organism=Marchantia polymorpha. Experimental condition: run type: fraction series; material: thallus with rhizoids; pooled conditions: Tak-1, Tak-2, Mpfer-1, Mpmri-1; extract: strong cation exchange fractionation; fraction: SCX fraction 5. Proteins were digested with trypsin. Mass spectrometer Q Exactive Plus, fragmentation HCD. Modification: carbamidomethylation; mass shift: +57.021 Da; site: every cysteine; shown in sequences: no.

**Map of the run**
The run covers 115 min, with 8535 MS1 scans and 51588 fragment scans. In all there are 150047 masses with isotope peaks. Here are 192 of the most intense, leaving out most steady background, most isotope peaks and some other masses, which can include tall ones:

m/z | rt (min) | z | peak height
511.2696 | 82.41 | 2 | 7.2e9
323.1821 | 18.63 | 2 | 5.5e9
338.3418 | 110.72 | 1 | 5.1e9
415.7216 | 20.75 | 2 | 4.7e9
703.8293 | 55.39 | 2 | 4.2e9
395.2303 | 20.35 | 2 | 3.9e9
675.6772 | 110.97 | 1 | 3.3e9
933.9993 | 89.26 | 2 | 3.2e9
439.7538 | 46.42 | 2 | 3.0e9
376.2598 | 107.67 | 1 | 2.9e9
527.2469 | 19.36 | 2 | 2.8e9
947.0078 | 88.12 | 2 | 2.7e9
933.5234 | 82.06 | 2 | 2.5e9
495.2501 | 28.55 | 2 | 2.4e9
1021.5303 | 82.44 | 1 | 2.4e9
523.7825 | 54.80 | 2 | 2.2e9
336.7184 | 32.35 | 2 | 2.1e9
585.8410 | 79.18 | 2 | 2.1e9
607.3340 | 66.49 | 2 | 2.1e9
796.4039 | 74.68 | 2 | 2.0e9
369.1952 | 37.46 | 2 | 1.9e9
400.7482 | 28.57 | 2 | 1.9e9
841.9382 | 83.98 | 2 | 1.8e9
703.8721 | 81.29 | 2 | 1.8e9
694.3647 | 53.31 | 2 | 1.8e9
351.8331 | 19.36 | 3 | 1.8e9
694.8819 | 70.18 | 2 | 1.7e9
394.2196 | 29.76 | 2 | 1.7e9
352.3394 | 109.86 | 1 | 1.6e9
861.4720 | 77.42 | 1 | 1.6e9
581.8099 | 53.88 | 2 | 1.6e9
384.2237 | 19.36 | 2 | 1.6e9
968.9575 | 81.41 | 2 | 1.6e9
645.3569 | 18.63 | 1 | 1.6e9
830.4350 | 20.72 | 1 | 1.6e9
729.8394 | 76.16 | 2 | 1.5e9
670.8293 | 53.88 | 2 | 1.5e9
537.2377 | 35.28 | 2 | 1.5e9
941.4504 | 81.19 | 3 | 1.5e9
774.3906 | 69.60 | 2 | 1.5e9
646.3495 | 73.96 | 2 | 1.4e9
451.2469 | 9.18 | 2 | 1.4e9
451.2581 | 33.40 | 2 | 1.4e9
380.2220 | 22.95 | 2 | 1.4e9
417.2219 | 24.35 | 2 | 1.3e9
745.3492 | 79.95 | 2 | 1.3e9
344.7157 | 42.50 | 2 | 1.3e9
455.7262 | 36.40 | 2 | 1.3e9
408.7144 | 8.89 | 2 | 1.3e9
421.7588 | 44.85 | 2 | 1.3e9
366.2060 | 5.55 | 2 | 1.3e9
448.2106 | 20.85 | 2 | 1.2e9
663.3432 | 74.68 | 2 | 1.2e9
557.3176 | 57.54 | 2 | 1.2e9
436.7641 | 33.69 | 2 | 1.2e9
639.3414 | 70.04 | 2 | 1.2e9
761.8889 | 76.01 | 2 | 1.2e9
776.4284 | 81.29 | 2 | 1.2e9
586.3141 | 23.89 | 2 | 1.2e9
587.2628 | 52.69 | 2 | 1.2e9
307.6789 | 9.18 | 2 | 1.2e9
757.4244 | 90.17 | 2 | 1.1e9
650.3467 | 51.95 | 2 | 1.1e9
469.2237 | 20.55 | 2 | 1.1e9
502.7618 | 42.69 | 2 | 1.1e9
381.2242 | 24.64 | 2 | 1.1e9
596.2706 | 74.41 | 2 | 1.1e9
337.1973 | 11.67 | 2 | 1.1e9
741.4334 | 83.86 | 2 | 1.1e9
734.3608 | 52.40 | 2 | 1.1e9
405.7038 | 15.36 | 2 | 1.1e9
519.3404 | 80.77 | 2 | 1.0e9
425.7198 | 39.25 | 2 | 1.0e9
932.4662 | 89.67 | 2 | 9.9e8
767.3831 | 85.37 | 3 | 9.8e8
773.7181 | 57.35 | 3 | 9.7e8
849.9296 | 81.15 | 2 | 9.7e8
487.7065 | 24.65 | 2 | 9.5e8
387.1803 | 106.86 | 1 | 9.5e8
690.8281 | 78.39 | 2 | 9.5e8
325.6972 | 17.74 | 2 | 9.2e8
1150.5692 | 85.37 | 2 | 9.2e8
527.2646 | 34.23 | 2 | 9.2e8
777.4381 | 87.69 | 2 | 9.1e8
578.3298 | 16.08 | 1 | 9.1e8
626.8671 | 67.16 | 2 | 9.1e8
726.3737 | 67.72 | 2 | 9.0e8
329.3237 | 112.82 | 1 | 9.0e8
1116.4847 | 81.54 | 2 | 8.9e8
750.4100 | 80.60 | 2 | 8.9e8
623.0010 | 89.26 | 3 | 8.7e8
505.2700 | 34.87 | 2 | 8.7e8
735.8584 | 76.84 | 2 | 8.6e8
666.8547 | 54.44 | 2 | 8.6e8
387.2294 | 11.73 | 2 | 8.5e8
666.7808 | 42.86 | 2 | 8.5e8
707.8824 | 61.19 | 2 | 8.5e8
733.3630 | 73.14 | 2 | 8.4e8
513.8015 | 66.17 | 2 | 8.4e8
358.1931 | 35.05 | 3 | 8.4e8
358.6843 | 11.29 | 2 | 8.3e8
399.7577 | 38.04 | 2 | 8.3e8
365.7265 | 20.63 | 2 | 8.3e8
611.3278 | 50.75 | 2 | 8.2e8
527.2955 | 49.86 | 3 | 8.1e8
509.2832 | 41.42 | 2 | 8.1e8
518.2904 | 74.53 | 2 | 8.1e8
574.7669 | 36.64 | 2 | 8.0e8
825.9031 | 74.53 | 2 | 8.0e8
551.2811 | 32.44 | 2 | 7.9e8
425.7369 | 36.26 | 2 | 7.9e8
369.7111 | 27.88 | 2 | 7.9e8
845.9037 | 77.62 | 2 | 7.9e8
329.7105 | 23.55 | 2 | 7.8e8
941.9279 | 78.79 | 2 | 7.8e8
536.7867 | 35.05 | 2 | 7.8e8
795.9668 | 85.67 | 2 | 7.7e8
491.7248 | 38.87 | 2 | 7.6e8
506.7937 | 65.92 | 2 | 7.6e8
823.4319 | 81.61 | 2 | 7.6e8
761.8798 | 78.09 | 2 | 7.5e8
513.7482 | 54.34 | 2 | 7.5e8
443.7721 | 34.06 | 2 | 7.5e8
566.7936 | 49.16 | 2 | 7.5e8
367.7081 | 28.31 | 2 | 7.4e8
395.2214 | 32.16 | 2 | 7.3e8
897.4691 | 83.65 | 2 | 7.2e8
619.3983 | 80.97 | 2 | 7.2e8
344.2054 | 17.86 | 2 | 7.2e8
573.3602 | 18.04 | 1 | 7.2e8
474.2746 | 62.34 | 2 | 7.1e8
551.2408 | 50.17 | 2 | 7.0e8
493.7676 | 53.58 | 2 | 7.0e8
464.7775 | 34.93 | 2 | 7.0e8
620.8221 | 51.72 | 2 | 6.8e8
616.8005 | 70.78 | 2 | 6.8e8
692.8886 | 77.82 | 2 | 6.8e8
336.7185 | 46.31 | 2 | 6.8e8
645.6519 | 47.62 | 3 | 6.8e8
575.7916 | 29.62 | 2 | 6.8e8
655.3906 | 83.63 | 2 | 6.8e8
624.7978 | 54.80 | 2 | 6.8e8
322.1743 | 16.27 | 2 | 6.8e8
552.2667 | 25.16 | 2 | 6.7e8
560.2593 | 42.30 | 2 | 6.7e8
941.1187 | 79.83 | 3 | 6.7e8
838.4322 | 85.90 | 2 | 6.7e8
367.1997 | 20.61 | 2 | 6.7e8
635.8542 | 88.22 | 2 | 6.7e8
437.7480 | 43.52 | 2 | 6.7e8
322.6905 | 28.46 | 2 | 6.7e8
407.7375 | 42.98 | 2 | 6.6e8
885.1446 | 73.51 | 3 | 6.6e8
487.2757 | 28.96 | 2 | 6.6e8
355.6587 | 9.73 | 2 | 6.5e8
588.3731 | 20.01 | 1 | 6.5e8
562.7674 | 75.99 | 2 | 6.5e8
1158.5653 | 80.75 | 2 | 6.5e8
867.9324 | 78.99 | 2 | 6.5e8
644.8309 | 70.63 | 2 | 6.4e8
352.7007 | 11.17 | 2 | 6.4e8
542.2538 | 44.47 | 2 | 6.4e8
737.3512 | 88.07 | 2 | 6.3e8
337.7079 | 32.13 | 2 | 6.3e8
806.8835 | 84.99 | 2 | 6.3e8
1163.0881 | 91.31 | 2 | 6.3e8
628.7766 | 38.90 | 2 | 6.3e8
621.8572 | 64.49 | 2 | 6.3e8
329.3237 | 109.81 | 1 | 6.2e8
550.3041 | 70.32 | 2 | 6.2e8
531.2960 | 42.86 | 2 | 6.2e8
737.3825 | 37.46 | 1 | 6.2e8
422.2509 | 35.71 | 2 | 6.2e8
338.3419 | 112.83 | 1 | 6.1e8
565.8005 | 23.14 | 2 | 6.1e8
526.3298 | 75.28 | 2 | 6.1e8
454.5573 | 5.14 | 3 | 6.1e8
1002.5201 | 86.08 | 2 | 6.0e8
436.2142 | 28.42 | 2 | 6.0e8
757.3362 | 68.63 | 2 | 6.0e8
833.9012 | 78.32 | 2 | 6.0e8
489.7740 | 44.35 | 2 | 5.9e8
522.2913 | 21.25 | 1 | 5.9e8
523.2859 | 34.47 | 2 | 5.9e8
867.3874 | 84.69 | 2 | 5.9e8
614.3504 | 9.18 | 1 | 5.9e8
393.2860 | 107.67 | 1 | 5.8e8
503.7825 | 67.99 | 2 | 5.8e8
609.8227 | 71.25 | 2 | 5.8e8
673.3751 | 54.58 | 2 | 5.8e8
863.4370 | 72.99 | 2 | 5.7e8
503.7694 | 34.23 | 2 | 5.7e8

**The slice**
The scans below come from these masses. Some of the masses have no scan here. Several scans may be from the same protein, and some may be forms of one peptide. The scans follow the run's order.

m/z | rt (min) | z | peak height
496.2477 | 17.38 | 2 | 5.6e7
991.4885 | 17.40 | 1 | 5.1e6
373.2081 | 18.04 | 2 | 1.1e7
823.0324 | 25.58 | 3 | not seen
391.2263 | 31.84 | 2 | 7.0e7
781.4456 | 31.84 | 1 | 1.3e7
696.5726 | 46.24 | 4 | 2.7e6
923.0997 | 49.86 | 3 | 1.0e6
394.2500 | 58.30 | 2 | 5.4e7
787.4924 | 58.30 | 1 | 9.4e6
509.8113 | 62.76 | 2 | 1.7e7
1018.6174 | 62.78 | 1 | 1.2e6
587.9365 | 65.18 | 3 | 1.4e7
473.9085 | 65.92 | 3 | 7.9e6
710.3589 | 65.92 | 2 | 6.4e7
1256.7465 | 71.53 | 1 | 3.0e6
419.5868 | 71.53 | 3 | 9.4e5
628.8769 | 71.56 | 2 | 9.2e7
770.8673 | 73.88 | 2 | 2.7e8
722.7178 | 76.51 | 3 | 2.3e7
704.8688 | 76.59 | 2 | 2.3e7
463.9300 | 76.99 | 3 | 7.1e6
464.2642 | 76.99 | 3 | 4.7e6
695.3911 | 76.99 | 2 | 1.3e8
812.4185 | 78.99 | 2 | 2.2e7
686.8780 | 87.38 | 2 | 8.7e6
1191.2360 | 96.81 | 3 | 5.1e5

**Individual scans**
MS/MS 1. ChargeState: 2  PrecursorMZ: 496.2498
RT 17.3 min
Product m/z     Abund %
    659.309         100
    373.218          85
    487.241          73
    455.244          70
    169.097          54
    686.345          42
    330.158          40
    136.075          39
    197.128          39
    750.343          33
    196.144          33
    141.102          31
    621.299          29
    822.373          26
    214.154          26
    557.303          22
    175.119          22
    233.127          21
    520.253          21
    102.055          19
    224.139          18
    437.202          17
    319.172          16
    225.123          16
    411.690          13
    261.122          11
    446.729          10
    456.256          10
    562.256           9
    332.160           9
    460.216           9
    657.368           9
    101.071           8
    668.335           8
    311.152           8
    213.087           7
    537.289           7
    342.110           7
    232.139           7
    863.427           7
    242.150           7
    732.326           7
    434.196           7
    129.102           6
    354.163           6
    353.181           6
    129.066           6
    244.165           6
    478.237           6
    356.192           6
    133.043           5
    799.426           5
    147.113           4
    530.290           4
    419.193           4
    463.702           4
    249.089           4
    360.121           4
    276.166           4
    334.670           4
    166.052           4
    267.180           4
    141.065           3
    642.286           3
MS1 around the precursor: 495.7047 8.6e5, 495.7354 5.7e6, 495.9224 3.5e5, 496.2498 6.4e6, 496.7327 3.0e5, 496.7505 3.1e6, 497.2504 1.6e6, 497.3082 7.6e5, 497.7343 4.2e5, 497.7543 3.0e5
Peak annotations:
175.119	y1 +R
276.166	y2 +T
373.218	y3 +P
520.253	y4 +M(ox)
621.299	y5 +T
311.152	y5++
750.343	y6 +E
863.427	y7 +L
242.150	b2 +QL
356.192	y3-NH3
456.256	y4-CH4SO
557.303	y5-CH4SO
686.345	y6-CH4SO
732.326	y6-H2O
799.426	y7-CH4SO
224.139	b2-H2O
225.123	b2-NH3
353.181	b3-H2O
354.163	b3-NH3
101.071	a1
214.154	a2
487.241	parent-H2O++
102.055	imm E
Best candidate: QLETM(ox)PTR, 99%
Source protein: Large ribosomal subunit protein uL10c (AXG93_1544s1130, A0A176VQZ5)
Probable second peptide in the scan: APYPQDSGR/2 at m/z 495.74, with b2 169.097, y2 232.139, y3 319.172, b3 332.160, y4 434.196, y5 562.256, y6 659.309, y7 822.373

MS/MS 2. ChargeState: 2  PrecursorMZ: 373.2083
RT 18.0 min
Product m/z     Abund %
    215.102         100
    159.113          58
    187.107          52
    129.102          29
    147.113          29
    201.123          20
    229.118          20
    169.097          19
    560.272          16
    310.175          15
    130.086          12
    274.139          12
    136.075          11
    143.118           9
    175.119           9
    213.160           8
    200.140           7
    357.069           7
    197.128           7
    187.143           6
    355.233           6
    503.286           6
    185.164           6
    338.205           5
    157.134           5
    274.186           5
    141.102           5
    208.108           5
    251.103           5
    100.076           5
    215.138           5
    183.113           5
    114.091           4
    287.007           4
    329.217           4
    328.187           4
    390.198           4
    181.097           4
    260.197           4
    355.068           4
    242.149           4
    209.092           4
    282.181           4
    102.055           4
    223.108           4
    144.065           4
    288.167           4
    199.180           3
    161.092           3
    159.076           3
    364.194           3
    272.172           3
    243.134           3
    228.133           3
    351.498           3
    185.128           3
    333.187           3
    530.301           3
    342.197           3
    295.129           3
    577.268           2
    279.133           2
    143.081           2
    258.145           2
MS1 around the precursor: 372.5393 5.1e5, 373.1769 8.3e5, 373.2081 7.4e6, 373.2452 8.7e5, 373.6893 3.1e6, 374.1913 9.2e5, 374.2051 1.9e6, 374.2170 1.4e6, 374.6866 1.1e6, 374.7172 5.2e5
Peak annotations: nothing assigned
Best candidate: none found

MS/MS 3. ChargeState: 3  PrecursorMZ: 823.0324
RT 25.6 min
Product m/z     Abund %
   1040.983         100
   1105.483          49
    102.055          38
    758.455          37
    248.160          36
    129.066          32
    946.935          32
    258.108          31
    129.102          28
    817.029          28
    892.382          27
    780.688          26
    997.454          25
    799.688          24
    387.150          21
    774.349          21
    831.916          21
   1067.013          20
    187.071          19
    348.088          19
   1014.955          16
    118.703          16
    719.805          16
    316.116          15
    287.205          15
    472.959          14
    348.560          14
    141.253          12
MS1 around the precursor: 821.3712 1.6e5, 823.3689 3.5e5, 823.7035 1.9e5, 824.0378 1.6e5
Peak annotations:
248.160	y2 +TK
892.382	y8
831.916	y15++
946.935	y17++ +DD
997.454	y18++ +T
1040.983	y19++ +S
1105.483	y20++ +E
129.066	b2 +AG
258.108	b3 +E
387.150	b4 +E
129.102	y1-H2O
817.029	parent-H2O+++
187.071	internal GE
316.116	internal GEE
102.055	imm E
Best candidate: AGEESTDDAKVETNKEAGEEETK, 90%
Source protein: HTH La-type RNA-binding domain-containing protein (Mp_1g04820, A0AAF6ALK2)

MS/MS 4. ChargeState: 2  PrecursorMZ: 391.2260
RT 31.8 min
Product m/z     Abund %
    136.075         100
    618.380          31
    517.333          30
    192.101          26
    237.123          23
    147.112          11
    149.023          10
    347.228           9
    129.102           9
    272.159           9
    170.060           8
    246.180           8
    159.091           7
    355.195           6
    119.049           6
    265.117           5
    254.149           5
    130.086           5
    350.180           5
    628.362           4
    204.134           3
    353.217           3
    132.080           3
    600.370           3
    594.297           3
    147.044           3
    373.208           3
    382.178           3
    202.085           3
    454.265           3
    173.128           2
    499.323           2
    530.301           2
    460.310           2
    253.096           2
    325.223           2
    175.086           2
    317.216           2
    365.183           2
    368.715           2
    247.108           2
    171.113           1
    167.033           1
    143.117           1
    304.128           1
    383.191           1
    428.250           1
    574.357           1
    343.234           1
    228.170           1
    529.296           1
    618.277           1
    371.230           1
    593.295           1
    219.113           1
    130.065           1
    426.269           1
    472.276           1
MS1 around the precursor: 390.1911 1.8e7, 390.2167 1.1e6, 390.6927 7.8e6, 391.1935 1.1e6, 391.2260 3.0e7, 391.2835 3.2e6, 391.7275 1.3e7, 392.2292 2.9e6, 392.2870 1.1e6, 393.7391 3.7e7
Peak annotations:
147.112	y1 +K
246.180	y2 +V
347.228	y3 +T
460.310	y4 +L
517.333	y5 +G
618.380	y6 +T
265.117	b2 +YT
129.102	y1-H2O
130.086	y1-NH3
228.170	y2-H2O
499.323	y5-H2O
600.370	y6-H2O
247.108	b2-H2O
304.128	b3-H2O
237.123	a2
143.117	internal GL-CO
171.113	internal GL
254.149	internal TGL-H2O
272.159	internal TGL
371.230	internal GLTV
373.208	internal TGLT
136.075	imm Y
Best candidate: YTGLTVK, 99%
Source protein: Large ribosomal subunit protein uL10c (AXG93_1544s1130, A0A176VQZ5)

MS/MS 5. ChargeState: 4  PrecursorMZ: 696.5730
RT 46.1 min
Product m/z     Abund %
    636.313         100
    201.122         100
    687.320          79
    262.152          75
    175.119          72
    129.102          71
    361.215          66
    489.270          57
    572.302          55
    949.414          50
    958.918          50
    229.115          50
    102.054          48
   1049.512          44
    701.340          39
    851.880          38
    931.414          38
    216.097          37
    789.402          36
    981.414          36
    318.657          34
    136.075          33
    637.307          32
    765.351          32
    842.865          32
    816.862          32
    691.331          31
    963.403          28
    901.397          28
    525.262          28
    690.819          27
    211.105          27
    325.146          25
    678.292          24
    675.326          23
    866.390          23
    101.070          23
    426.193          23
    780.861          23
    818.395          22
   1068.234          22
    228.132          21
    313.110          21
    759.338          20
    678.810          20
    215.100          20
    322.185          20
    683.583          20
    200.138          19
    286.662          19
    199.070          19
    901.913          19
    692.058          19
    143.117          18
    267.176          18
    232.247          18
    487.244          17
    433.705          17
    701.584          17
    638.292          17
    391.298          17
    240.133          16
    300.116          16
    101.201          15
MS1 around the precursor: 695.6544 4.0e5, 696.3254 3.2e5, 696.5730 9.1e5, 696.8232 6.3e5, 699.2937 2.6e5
Peak annotations:
175.119	y1 +R
262.152	y2 +S
361.215	y3 +V
489.270	y4 +Q
636.313	y5 +M(ox)
318.657	y5++
765.351	y6 +E
866.390	y7 +T
433.705	y7++
981.414	y8 +D
229.115	b2 +VE
572.302	b5 +TNK
701.340	b6 +E
780.861	b14++
851.880	b16++ +AA
958.918	b18++ +VD
963.403	y8-H2O
211.105	b2-H2O
426.193	b4-H2O
842.865	b16-H2O++
201.122	a2
692.058	parent-NH3++++
200.138	internal QV-CO
215.100	internal VD
216.097	internal TN
228.132	internal QV
101.070	imm Q
102.054	imm E
Best candidate: VETNKEAGEEETKDAAVDTEM(ox)QVSR isolated at M+1, 98%
Source protein: HTH La-type RNA-binding domain-containing protein (Mp_1g04820, A0AAF6ALK2)

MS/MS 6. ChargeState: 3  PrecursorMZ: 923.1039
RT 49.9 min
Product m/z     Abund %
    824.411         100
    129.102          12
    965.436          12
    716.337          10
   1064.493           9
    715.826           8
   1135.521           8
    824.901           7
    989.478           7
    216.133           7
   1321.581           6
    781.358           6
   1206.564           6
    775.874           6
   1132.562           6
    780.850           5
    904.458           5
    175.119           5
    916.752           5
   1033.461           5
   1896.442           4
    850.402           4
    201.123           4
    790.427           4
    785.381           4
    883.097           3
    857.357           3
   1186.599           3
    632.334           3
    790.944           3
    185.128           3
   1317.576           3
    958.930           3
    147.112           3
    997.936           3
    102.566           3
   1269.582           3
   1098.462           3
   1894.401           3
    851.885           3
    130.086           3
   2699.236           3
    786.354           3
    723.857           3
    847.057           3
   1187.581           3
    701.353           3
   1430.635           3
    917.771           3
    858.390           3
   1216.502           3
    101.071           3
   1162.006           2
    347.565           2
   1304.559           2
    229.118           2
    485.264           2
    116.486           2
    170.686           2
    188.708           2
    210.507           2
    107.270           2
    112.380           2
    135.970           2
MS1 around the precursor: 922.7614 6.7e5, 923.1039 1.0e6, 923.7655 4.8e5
Peak annotations:
175.119	y1 +R
850.402	y7
965.436	y8 +D
1064.493	y9 +V
1135.521	y10 +A
1206.564	y11 +A
1321.581	y12 +D
775.874	y14++ +TK
997.936	y18++
1033.461	y19++ +A
1269.582	y23++
229.118	b2 +VE
701.353	b6
1216.502	b11
1317.576	b12 +T
780.850	b14++ +KD
851.885	b16++ +AA
958.930	b18++ +VD
1304.559	y12-NH3
716.337	y13-H2O++
201.123	a2
916.752	parent-H2O+++
101.071	imm Q
781.358	b14++ isotope
Best candidate: VETNKEAGEEETKDAAVDTEMQVSR isolated at M+1, 90%
Source protein: HTH La-type RNA-binding domain-containing protein (Mp_1g04820, A0AAF6ALK2)

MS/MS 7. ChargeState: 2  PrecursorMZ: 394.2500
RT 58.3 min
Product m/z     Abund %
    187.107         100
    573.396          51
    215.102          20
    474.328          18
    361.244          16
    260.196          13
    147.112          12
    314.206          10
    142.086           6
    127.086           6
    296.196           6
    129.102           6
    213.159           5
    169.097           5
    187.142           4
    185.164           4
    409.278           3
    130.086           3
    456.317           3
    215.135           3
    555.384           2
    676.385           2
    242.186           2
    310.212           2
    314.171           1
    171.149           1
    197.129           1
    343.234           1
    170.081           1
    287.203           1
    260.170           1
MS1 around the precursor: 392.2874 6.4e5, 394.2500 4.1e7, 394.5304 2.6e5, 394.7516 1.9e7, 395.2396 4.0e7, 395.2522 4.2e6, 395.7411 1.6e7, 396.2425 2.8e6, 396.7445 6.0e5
Peak annotations:
147.112	y1 +K
260.196	y2 +L
361.244	y3 +T
474.328	y4 +L
573.396	y5 +V
287.203	y5++
215.102	b2 +DV
314.171	b3 +V
129.102	y1-H2O
130.086	y1-NH3
242.186	y2-H2O
343.234	y3-H2O
456.317	y4-H2O
555.384	y5-H2O
187.107	a2
185.164	internal VL-CO
213.159	internal VL
296.196	internal VLT-H2O
314.206	internal VLT
Best candidate: DVVLTLK, 99%
Source protein: Large ribosomal subunit protein uL10c (AXG93_1544s1130, A0A176VQZ5)

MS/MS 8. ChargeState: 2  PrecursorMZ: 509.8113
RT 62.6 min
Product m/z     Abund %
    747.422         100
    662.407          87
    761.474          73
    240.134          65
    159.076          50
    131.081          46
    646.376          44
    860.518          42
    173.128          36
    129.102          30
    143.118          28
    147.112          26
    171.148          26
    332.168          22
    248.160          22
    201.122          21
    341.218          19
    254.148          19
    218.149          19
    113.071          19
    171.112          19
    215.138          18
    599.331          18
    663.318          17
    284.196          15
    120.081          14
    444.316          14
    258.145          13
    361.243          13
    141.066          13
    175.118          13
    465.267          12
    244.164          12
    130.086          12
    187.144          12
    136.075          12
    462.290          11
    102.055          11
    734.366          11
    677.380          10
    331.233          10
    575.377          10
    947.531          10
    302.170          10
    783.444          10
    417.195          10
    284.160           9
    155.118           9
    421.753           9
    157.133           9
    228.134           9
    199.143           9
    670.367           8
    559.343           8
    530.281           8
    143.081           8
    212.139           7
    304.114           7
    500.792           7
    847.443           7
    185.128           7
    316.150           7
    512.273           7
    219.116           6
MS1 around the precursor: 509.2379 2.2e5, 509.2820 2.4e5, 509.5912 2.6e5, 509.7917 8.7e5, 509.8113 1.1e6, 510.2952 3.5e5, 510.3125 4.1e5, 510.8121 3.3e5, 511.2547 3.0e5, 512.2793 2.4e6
Peak annotations:
147.112	y1 +K
248.160	y2 +T
361.243	y3 +L
462.290	y4 +T
575.377	y5 +L
662.407	y6 +S
761.474	y7 +V
159.076	b2 +GT
258.145	b3 +V
129.102	y1-H2O
130.086	y1-NH3
141.066	b2-H2O
240.134	b3-H2O
131.081	a2
284.160	internal SLT-H2O
302.170	internal SLT
Best candidate: GTVVSLTLTK, 99%
Source protein: HTH La-type RNA-binding domain-containing protein (Mp_1g04820, A0AAF6ALK2)
Probable second peptide in the scan: ASLTSDLLAK/2 at m/z 509.79, with y2 218.149, y3 331.233, y4 444.316, y5 559.343, y6 646.376, y7 747.422

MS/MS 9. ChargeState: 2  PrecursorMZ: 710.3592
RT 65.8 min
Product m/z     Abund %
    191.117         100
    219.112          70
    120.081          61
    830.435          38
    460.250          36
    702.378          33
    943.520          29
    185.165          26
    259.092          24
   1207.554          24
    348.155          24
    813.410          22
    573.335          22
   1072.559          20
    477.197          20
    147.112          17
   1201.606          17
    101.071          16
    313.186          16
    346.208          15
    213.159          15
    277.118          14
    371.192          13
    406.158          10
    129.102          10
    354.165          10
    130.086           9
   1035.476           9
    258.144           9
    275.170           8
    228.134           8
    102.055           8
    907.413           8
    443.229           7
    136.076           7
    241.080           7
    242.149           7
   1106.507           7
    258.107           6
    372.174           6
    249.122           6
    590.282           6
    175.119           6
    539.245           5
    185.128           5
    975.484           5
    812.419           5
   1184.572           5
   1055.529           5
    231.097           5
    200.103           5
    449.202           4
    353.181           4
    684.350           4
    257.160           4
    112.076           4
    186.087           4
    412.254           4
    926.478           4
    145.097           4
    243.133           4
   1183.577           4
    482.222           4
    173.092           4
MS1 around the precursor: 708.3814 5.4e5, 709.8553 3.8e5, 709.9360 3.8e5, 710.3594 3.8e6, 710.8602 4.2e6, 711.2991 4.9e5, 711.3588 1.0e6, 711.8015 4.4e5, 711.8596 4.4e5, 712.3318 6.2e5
Peak annotations:
147.112	y1 +K
275.170	y2 +Q
346.208	y3 +A
460.250	y4 +N
573.335	y5 +I
702.378	y6 +E
830.435	y7 +Q
943.520	y8 +L
1072.559	y9 +E
1201.606	y10 +E
219.112	b2 +AF
348.155	b3 +E
477.197	b4 +E
590.282	b5 +L
129.102	y1-H2O
130.086	y1-NH3
257.160	y2-H2O
258.144	y2-NH3
443.229	y4-NH3
812.419	y7-H2O
813.410	y7-NH3
1055.529	y9-NH3
1184.572	y10-NH3
191.117	a2
449.202	a4
186.087	internal NA
200.103	internal AQ
228.134	internal IN
231.097	internal EE-CO
241.080	internal EE-H2O
242.149	internal LQ
243.133	internal EL
249.122	internal FE-CO
258.107	internal QE
259.092	internal EE
277.118	internal FE
353.181	internal ELQ-H2O
354.165	internal EEL-H2O
371.192	internal ELQ
372.174	internal EEL
406.158	internal FEE
101.071	imm Q
102.055	imm E
120.081	imm F
Best candidate: AFEELQEINAQK, 99%
Source protein: HTH La-type RNA-binding domain-containing protein (Mp_1g04820, A0AAF6ALK2)

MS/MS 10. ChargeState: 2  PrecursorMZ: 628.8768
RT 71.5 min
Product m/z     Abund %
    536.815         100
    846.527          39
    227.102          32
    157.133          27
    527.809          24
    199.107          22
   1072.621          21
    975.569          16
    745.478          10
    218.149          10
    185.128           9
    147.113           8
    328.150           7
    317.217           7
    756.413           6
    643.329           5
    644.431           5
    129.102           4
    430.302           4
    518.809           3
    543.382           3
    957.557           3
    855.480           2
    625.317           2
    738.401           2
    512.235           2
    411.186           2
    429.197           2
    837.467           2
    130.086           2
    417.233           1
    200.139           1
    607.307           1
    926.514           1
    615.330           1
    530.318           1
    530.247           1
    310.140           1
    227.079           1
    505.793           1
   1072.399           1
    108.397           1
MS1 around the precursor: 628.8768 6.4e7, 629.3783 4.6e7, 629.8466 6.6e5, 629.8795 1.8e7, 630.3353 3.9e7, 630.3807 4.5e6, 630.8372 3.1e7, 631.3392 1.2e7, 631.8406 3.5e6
Peak annotations:
147.113	y1 +K
218.149	y2 +A
317.217	y3 +V
430.302	y4 +I
543.382	y5 +L
644.431	y6 +T
745.478	y7 +T
846.527	y8 +T
975.569	y9 +E
1072.621	y10 +P
536.815	y10++
185.128	b2 +AL
129.102	y1-H2O
130.086	y1-NH3
200.139	y2-H2O
957.557	y9-H2O
527.809	y10-H2O++
157.133	a2
199.107	internal PE-CO
227.102	internal PE
310.140	internal PET-H2O
328.150	internal PET
417.233	internal TTTL
429.197	internal PETT
530.247	internal PETTT
643.329	internal PETTTL
Best candidate: ALPETTTLIVAK, 99%
Source protein: Large ribosomal subunit protein uL10c (AXG93_1544s1130, A0A176VQZ5)

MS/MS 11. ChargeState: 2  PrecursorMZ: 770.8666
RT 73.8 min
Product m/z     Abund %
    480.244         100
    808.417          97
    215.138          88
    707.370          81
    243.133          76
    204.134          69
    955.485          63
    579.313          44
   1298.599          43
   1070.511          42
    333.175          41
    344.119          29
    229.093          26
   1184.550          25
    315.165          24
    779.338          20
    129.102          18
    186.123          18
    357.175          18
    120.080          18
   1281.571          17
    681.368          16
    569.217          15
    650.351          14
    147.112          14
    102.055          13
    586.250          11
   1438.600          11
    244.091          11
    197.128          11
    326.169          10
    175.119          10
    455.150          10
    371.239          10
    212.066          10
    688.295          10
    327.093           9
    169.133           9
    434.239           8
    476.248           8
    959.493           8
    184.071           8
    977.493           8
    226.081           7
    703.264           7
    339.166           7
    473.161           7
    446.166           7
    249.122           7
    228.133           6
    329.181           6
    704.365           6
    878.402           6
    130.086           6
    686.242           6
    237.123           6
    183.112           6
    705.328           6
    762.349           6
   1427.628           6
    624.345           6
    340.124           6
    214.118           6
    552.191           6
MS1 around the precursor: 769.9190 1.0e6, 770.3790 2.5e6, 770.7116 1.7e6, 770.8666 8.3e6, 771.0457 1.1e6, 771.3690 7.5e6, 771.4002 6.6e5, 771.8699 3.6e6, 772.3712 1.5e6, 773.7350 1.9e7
Peak annotations:
147.112	y1 +K
204.134	y2 +G
333.175	y3 +E
480.244	y4 +F
579.313	y5 +V
650.351	y6 +A
707.370	y7 +G
808.417	y8 +T
955.485	y9 +F
1070.511	y10 +D
1184.550	y11 +N
1298.599	y12 +N
1427.628	y13 +E
243.133	b2 +LE
357.175	b3 +N
586.250	b5 +ND
129.102	y1-H2O
130.086	y1-NH3
186.123	y2-H2O
315.165	y3-H2O
1281.571	y12-NH3
339.166	b3-H2O
569.217	b5-NH3
215.138	a2
329.181	a3
762.349	parent-NH3++
226.081	internal EN-H2O
228.133	internal GAV
229.093	internal NN
244.091	internal EN
249.122	internal FT
344.119	internal NND
473.161	internal ENND
102.055	imm E
120.080	imm F
Best candidate: LENNDFTGAVFEGK, 99%
Source protein: Large ribosomal subunit protein uL10c (AXG93_1544s1130, A0A176VQZ5)

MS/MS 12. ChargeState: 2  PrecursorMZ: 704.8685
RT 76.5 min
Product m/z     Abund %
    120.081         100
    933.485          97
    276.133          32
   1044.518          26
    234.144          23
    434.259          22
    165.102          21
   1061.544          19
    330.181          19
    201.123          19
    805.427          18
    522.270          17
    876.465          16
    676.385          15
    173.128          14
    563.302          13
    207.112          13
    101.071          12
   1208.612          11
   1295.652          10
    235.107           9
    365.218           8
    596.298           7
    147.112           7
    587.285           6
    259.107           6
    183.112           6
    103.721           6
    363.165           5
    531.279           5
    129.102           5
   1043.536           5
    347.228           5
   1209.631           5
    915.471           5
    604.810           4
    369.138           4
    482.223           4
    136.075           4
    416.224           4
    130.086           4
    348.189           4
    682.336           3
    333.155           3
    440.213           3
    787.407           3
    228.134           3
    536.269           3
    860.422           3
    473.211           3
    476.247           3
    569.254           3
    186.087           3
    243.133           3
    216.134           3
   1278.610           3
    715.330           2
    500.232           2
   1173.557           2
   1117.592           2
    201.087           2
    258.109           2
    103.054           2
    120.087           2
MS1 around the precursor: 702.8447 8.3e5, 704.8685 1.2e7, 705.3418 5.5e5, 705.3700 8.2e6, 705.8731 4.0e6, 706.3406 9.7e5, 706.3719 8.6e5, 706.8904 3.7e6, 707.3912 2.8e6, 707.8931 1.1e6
Peak annotations:
147.112	y1 +K
234.144	y2 +S
347.228	y3 +I
434.259	y4 +S
563.302	y5 +E
676.385	y6 +L
805.427	y7 +E
876.465	y8 +A
933.485	y9 +G
1061.544	y10 +Q
531.279	y10++
1208.612	y11 +F
604.810	y11++
1295.652	y12 +S
201.123	b2 +LS
348.189	b3 +F
476.247	b4 +Q
129.102	y1-H2O
130.086	y1-NH3
216.134	y2-H2O
915.471	y9-H2O
1043.536	y10-H2O
522.270	y10-H2O++
596.298	y11-NH3++
1278.610	y12-NH3
183.112	b2-H2O
330.181	b3-H2O
587.285	b6-NH3
173.128	a2
186.087	internal QG
201.087	internal AE
207.112	internal SF-CO
235.107	internal SF
243.133	internal EL
258.109	internal GAE
276.133	internal FQ
333.155	internal FQG
363.165	internal SFQ
101.071	imm Q
120.081	imm F
Best candidate: LSFQGAELESISK, 99%
Source protein: HTH La-type RNA-binding domain-containing protein (Mp_1g04820, A0AAF6ALK2)

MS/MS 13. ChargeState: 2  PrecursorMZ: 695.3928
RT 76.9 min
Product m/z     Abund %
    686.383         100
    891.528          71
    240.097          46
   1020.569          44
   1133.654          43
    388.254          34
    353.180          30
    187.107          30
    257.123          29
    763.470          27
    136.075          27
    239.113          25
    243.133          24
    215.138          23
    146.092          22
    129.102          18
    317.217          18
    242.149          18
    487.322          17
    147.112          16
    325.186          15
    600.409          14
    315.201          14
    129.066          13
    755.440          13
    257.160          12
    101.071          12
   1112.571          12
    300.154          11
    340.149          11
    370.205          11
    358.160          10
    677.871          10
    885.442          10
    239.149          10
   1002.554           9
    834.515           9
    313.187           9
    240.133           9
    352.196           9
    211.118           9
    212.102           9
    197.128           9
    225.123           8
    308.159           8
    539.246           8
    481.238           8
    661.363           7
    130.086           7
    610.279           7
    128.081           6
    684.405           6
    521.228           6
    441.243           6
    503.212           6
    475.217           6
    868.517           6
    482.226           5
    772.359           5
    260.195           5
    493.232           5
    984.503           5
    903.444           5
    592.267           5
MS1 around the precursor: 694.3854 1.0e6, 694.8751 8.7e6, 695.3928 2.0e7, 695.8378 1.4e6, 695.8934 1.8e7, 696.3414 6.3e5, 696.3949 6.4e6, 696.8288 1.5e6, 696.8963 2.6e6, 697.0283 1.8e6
Peak annotations:
147.112	y1 +K
260.195	y2 +I
317.217	y3 +G
388.254	y4 +A
487.322	y5 +V
600.409	y6 +L
763.470	y7 +Y
891.528	y9 +GA
1020.569	y10 +E
1133.654	y11 +L
257.123	b2 +QQ
370.205	b3 +L
129.102	y1-H2O
130.086	y1-NH3
1002.554	y10-H2O
239.113	b2-H2O
240.097	b2-NH3
352.196	b3-H2O
353.180	b3-NH3
481.238	b4-H2O
482.226	b4-NH3
539.246	b5-NH3
610.279	b6-NH3
772.359	b7-H2O
885.442	b8-H2O
984.503	b9-H2O
1112.571	b11-H2O
101.071	a1
686.383	parent-H2O++
129.066	internal GA
215.138	internal LE-CO
225.123	internal LE-H2O
242.149	internal QL
243.133	internal LE
300.154	internal LEG
136.075	imm Y
Best candidate: QQLEGAYLVAGIK, 99%
Source protein: Large ribosomal subunit protein uL10c (AXG93_1544s1130, A0A176VQZ5)

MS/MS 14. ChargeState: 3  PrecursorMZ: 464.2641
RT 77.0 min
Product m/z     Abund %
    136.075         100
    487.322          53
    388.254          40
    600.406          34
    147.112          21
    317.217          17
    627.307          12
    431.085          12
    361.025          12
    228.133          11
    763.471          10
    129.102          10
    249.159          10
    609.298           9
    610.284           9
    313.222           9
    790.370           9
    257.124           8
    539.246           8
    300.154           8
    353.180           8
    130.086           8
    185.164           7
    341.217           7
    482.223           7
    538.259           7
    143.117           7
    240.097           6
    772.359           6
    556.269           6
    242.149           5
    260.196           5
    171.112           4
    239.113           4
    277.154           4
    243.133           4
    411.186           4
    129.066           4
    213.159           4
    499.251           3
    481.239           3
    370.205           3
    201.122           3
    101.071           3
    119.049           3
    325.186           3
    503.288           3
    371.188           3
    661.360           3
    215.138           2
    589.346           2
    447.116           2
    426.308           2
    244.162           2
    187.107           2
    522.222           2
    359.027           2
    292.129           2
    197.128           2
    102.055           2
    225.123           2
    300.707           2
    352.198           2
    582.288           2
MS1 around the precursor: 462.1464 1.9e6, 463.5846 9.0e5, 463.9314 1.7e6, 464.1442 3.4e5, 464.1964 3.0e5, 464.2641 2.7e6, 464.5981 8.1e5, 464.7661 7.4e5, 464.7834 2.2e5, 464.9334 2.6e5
Peak annotations:
147.112	y1 +K
260.196	y2 +I
317.217	y3 +G
388.254	y4 +A
487.322	y5 +V
244.162	y5++
600.406	y6 +L
300.707	y6++
763.471	y7 +Y
257.124	b2 +QQ
370.205	b3 +L
499.251	b4 +E
556.269	b5 +G
627.307	b6 +A
790.370	b7 +Y
129.102	y1-H2O
130.086	y1-NH3
239.113	b2-H2O
240.097	b2-NH3
352.198	b3-H2O
353.180	b3-NH3
481.239	b4-H2O
482.223	b4-NH3
538.259	b5-H2O
539.246	b5-NH3
609.298	b6-H2O
610.284	b6-NH3
772.359	b7-H2O
101.071	a1
129.066	internal GA
143.117	internal VA-CO
171.112	internal VA
185.164	internal LV-CO
213.159	internal LV
215.138	internal LE-CO
225.123	internal LE-H2O
228.133	internal VAG
242.149	internal QL
243.133	internal LE
249.159	internal YL-CO
277.154	internal YL
292.129	internal GAY
300.154	internal LEG
341.217	internal LVAG
102.055	imm E
136.075	imm Y
Best candidate: QQLEGAYLVAGIK isolated at M+1, 99%
Source protein: Large ribosomal subunit protein uL10c (AXG93_1544s1130, A0A176VQZ5)

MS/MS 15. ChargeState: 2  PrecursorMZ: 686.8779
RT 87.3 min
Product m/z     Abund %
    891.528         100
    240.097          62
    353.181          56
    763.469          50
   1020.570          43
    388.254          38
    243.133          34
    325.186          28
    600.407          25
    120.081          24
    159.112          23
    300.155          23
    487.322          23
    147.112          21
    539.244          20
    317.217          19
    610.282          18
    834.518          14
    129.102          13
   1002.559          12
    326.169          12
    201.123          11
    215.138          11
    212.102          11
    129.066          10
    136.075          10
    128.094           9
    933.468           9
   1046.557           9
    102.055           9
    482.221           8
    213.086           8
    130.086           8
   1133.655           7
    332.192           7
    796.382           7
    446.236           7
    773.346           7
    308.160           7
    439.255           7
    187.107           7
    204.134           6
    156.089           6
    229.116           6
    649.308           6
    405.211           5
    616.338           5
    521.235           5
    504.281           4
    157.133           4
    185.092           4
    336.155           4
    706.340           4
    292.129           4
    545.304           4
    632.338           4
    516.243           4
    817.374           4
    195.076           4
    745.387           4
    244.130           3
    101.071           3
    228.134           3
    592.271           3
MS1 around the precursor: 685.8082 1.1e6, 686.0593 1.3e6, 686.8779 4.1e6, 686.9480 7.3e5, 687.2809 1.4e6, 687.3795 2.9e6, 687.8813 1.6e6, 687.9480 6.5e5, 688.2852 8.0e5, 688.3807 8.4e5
Compared with scan 13, the neutral mass is about 17.03 Da lighter. Shared peaks include that scan's y3, y4, y5, y6, y7, y9, y10 and y11. Moved by the same mass: scan 13's b2 to 240.097, b3 to 353.181.
Peak annotations:
147.112	y1 +K
317.217	y3 +GI
388.254	y4 +A
487.322	y5 +V
600.407	y6 +L
763.469	y7 +Y
891.528	y9 +GA
1020.570	y10 +E
1133.655	y11 +L
240.097	b2 +(pyro)-QQ
353.181	b3 +L
482.221	b4 +E
539.244	b5 +G
610.282	b6 +A
773.346	b7 +Y
129.102	y1-H2O
130.086	y1-NH3
1002.559	y10-H2O
336.155	b3-NH3
521.235	b5-H2O
592.271	b6-H2O
212.102	a2
325.186	a3
129.066	internal GA
215.138	internal LE-CO
228.134	internal VAG
243.133	internal LE
292.129	internal GAY
300.155	internal LEG
405.211	internal GAYL
101.071	imm Q
102.055	imm E
136.075	imm Y
Best candidate: (pyro)-QQLEGAYLVAGIK, 99%
Source protein: Large ribosomal subunit protein uL10c (AXG93_1544s1130, A0A176VQZ5)
Probable second peptide in the scan: DPILVQMEDLAK/2 at m/z 686.36, with b2 213.086, b3 326.169, b4 439.255, y6 706.340, y8 933.468, y9 1046.557

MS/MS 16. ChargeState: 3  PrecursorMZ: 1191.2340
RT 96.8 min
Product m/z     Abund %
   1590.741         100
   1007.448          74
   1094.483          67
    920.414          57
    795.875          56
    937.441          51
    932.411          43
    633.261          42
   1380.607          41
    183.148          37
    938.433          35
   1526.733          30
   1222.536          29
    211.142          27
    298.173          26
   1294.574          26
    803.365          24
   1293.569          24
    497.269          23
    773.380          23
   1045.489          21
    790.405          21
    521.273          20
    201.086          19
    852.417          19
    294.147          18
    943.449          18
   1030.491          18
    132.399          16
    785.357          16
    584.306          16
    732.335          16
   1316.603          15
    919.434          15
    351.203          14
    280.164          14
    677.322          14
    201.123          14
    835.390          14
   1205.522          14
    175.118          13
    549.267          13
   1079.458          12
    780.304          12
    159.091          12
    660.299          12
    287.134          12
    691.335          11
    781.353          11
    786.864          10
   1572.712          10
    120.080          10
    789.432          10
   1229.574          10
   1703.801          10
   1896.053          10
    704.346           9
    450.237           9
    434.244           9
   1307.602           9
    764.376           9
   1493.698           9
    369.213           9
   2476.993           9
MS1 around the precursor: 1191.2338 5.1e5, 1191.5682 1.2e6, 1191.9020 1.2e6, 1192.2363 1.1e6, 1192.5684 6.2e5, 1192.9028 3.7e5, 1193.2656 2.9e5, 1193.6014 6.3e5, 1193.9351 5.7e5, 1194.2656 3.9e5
Peak annotations:
294.147	y2 +M(ox)K
450.237	y4 +GV
521.273	y5 +A
781.353	y7 +ME
1007.448	y9 +PE
1094.483	y10 +S
1222.536	y11 +Q
1293.569	y12 +A
1380.607	y13 +S
1493.698	y14 +I
1590.741	y15 +P
795.875	y15++
852.417	y16++ +L
201.123	b2 +VT
549.267	b5 +ANY
677.322	b7 +GA
790.405	b8 +L
937.441	b9 +M(ox)
1307.602	b12 +PSW
1205.522	y11-NH3
1229.574	y12-CH4SO
1316.603	y13-CH4SO
786.864	y15-H2O++
943.449	y18-H2O++
660.299	b7-NH3
773.380	b8-NH3
919.434	b9-H2O
920.414	b9-NH3
183.148	internal LP-CO
201.086	internal AE
211.142	internal LP
280.164	internal PIS-H2O
287.134	internal TAN
298.173	internal PIS
369.213	internal PISA
497.269	internal PISAQ
584.306	internal PISAQS
633.261	internal PSWFD
732.335	internal PSWFDV
120.080	imm F
159.091	imm W
1294.574	y12 isotope
Best candidate: VTANYGALM(ox)PSWFDVAELPISAQSPEMEAGVM(ox)K, 99%
Source protein: Phospholipase/carboxylesterase/thioesterase domain-containing protein (AXG93_2507s1160, A0A176W5J8)

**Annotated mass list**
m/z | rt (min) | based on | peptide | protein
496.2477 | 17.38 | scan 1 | QLETM(ox)PTR | Large ribosomal subunit protein uL10c (A0A176VQZ5)
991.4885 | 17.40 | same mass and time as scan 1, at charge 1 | QLETM(ox)PTR | Large ribosomal subunit protein uL10c (A0A176VQZ5)
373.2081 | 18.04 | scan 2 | no label | -
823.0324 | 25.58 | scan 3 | AGEESTDDAKVETNKEAGEEETK | HTH La-type RNA-binding domain-containing protein (A0AAF6ALK2)
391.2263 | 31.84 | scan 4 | YTGLTVK | Large ribosomal subunit protein uL10c (A0A176VQZ5)
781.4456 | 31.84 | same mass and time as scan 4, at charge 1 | YTGLTVK | Large ribosomal subunit protein uL10c (A0A176VQZ5)
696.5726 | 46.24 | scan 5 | VETNKEAGEEETKDAAVDTEM(ox)QVSR isolated at M+1 | HTH La-type RNA-binding domain-containing protein (A0AAF6ALK2)
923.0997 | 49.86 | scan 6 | VETNKEAGEEETKDAAVDTEMQVSR isolated at M+1 | HTH La-type RNA-binding domain-containing protein (A0AAF6ALK2)
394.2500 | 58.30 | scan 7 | DVVLTLK | Large ribosomal subunit protein uL10c (A0A176VQZ5)
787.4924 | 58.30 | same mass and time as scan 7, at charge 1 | DVVLTLK | Large ribosomal subunit protein uL10c (A0A176VQZ5)
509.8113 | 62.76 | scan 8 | GTVVSLTLTK | HTH La-type RNA-binding domain-containing protein (A0AAF6ALK2)
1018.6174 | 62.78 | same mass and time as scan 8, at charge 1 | GTVVSLTLTK | HTH La-type RNA-binding domain-containing protein (A0AAF6ALK2)
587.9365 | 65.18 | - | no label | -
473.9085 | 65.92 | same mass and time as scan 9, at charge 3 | AFEELQEINAQK | HTH La-type RNA-binding domain-containing protein (A0AAF6ALK2)
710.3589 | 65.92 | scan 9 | AFEELQEINAQK | HTH La-type RNA-binding domain-containing protein (A0AAF6ALK2)
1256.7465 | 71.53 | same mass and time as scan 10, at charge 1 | ALPETTTLIVAK | Large ribosomal subunit protein uL10c (A0A176VQZ5)
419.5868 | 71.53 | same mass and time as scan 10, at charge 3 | ALPETTTLIVAK | Large ribosomal subunit protein uL10c (A0A176VQZ5)
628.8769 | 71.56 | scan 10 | ALPETTTLIVAK | Large ribosomal subunit protein uL10c (A0A176VQZ5)
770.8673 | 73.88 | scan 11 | LENNDFTGAVFEGK | Large ribosomal subunit protein uL10c (A0A176VQZ5)
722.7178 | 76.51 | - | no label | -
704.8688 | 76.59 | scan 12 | LSFQGAELESISK | HTH La-type RNA-binding domain-containing protein (A0AAF6ALK2)
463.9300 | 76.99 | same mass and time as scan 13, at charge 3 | QQLEGAYLVAGIK | Large ribosomal subunit protein uL10c (A0A176VQZ5)
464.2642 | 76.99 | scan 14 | QQLEGAYLVAGIK isolated at M+1 | Large ribosomal subunit protein uL10c (A0A176VQZ5)
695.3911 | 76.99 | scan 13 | QQLEGAYLVAGIK | Large ribosomal subunit protein uL10c (A0A176VQZ5)
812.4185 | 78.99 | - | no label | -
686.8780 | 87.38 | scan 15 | (pyro)-QQLEGAYLVAGIK | Large ribosomal subunit protein uL10c (A0A176VQZ5)
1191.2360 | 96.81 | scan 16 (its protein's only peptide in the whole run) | VTANYGALM(ox)PSWFDVAELPISAQSPEMEAGVM(ox)K | Phospholipase/carboxylesterase/thioesterase domain-containing protein (A0A176W5J8) (rests on one peptide)

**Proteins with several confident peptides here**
- Scans 1, 4, 7, 10, 11, 13, 14 and 15: 6 peptides of Large ribosomal subunit protein uL10c (AXG93_1544s1130, A0A176VQZ5). These scans cover residues 79-98, 106-117, 167-180, 189-196 and 224-230 of its 382 residues.
- Scans 3, 5, 6, 8, 9 and 12: 5 peptides of HTH La-type RNA-binding domain-containing protein (Mp_1g04820, A0AAF6ALK2). These scans cover residues 178-190, 192-203, 228-237 and 241-275 of its 422 residues.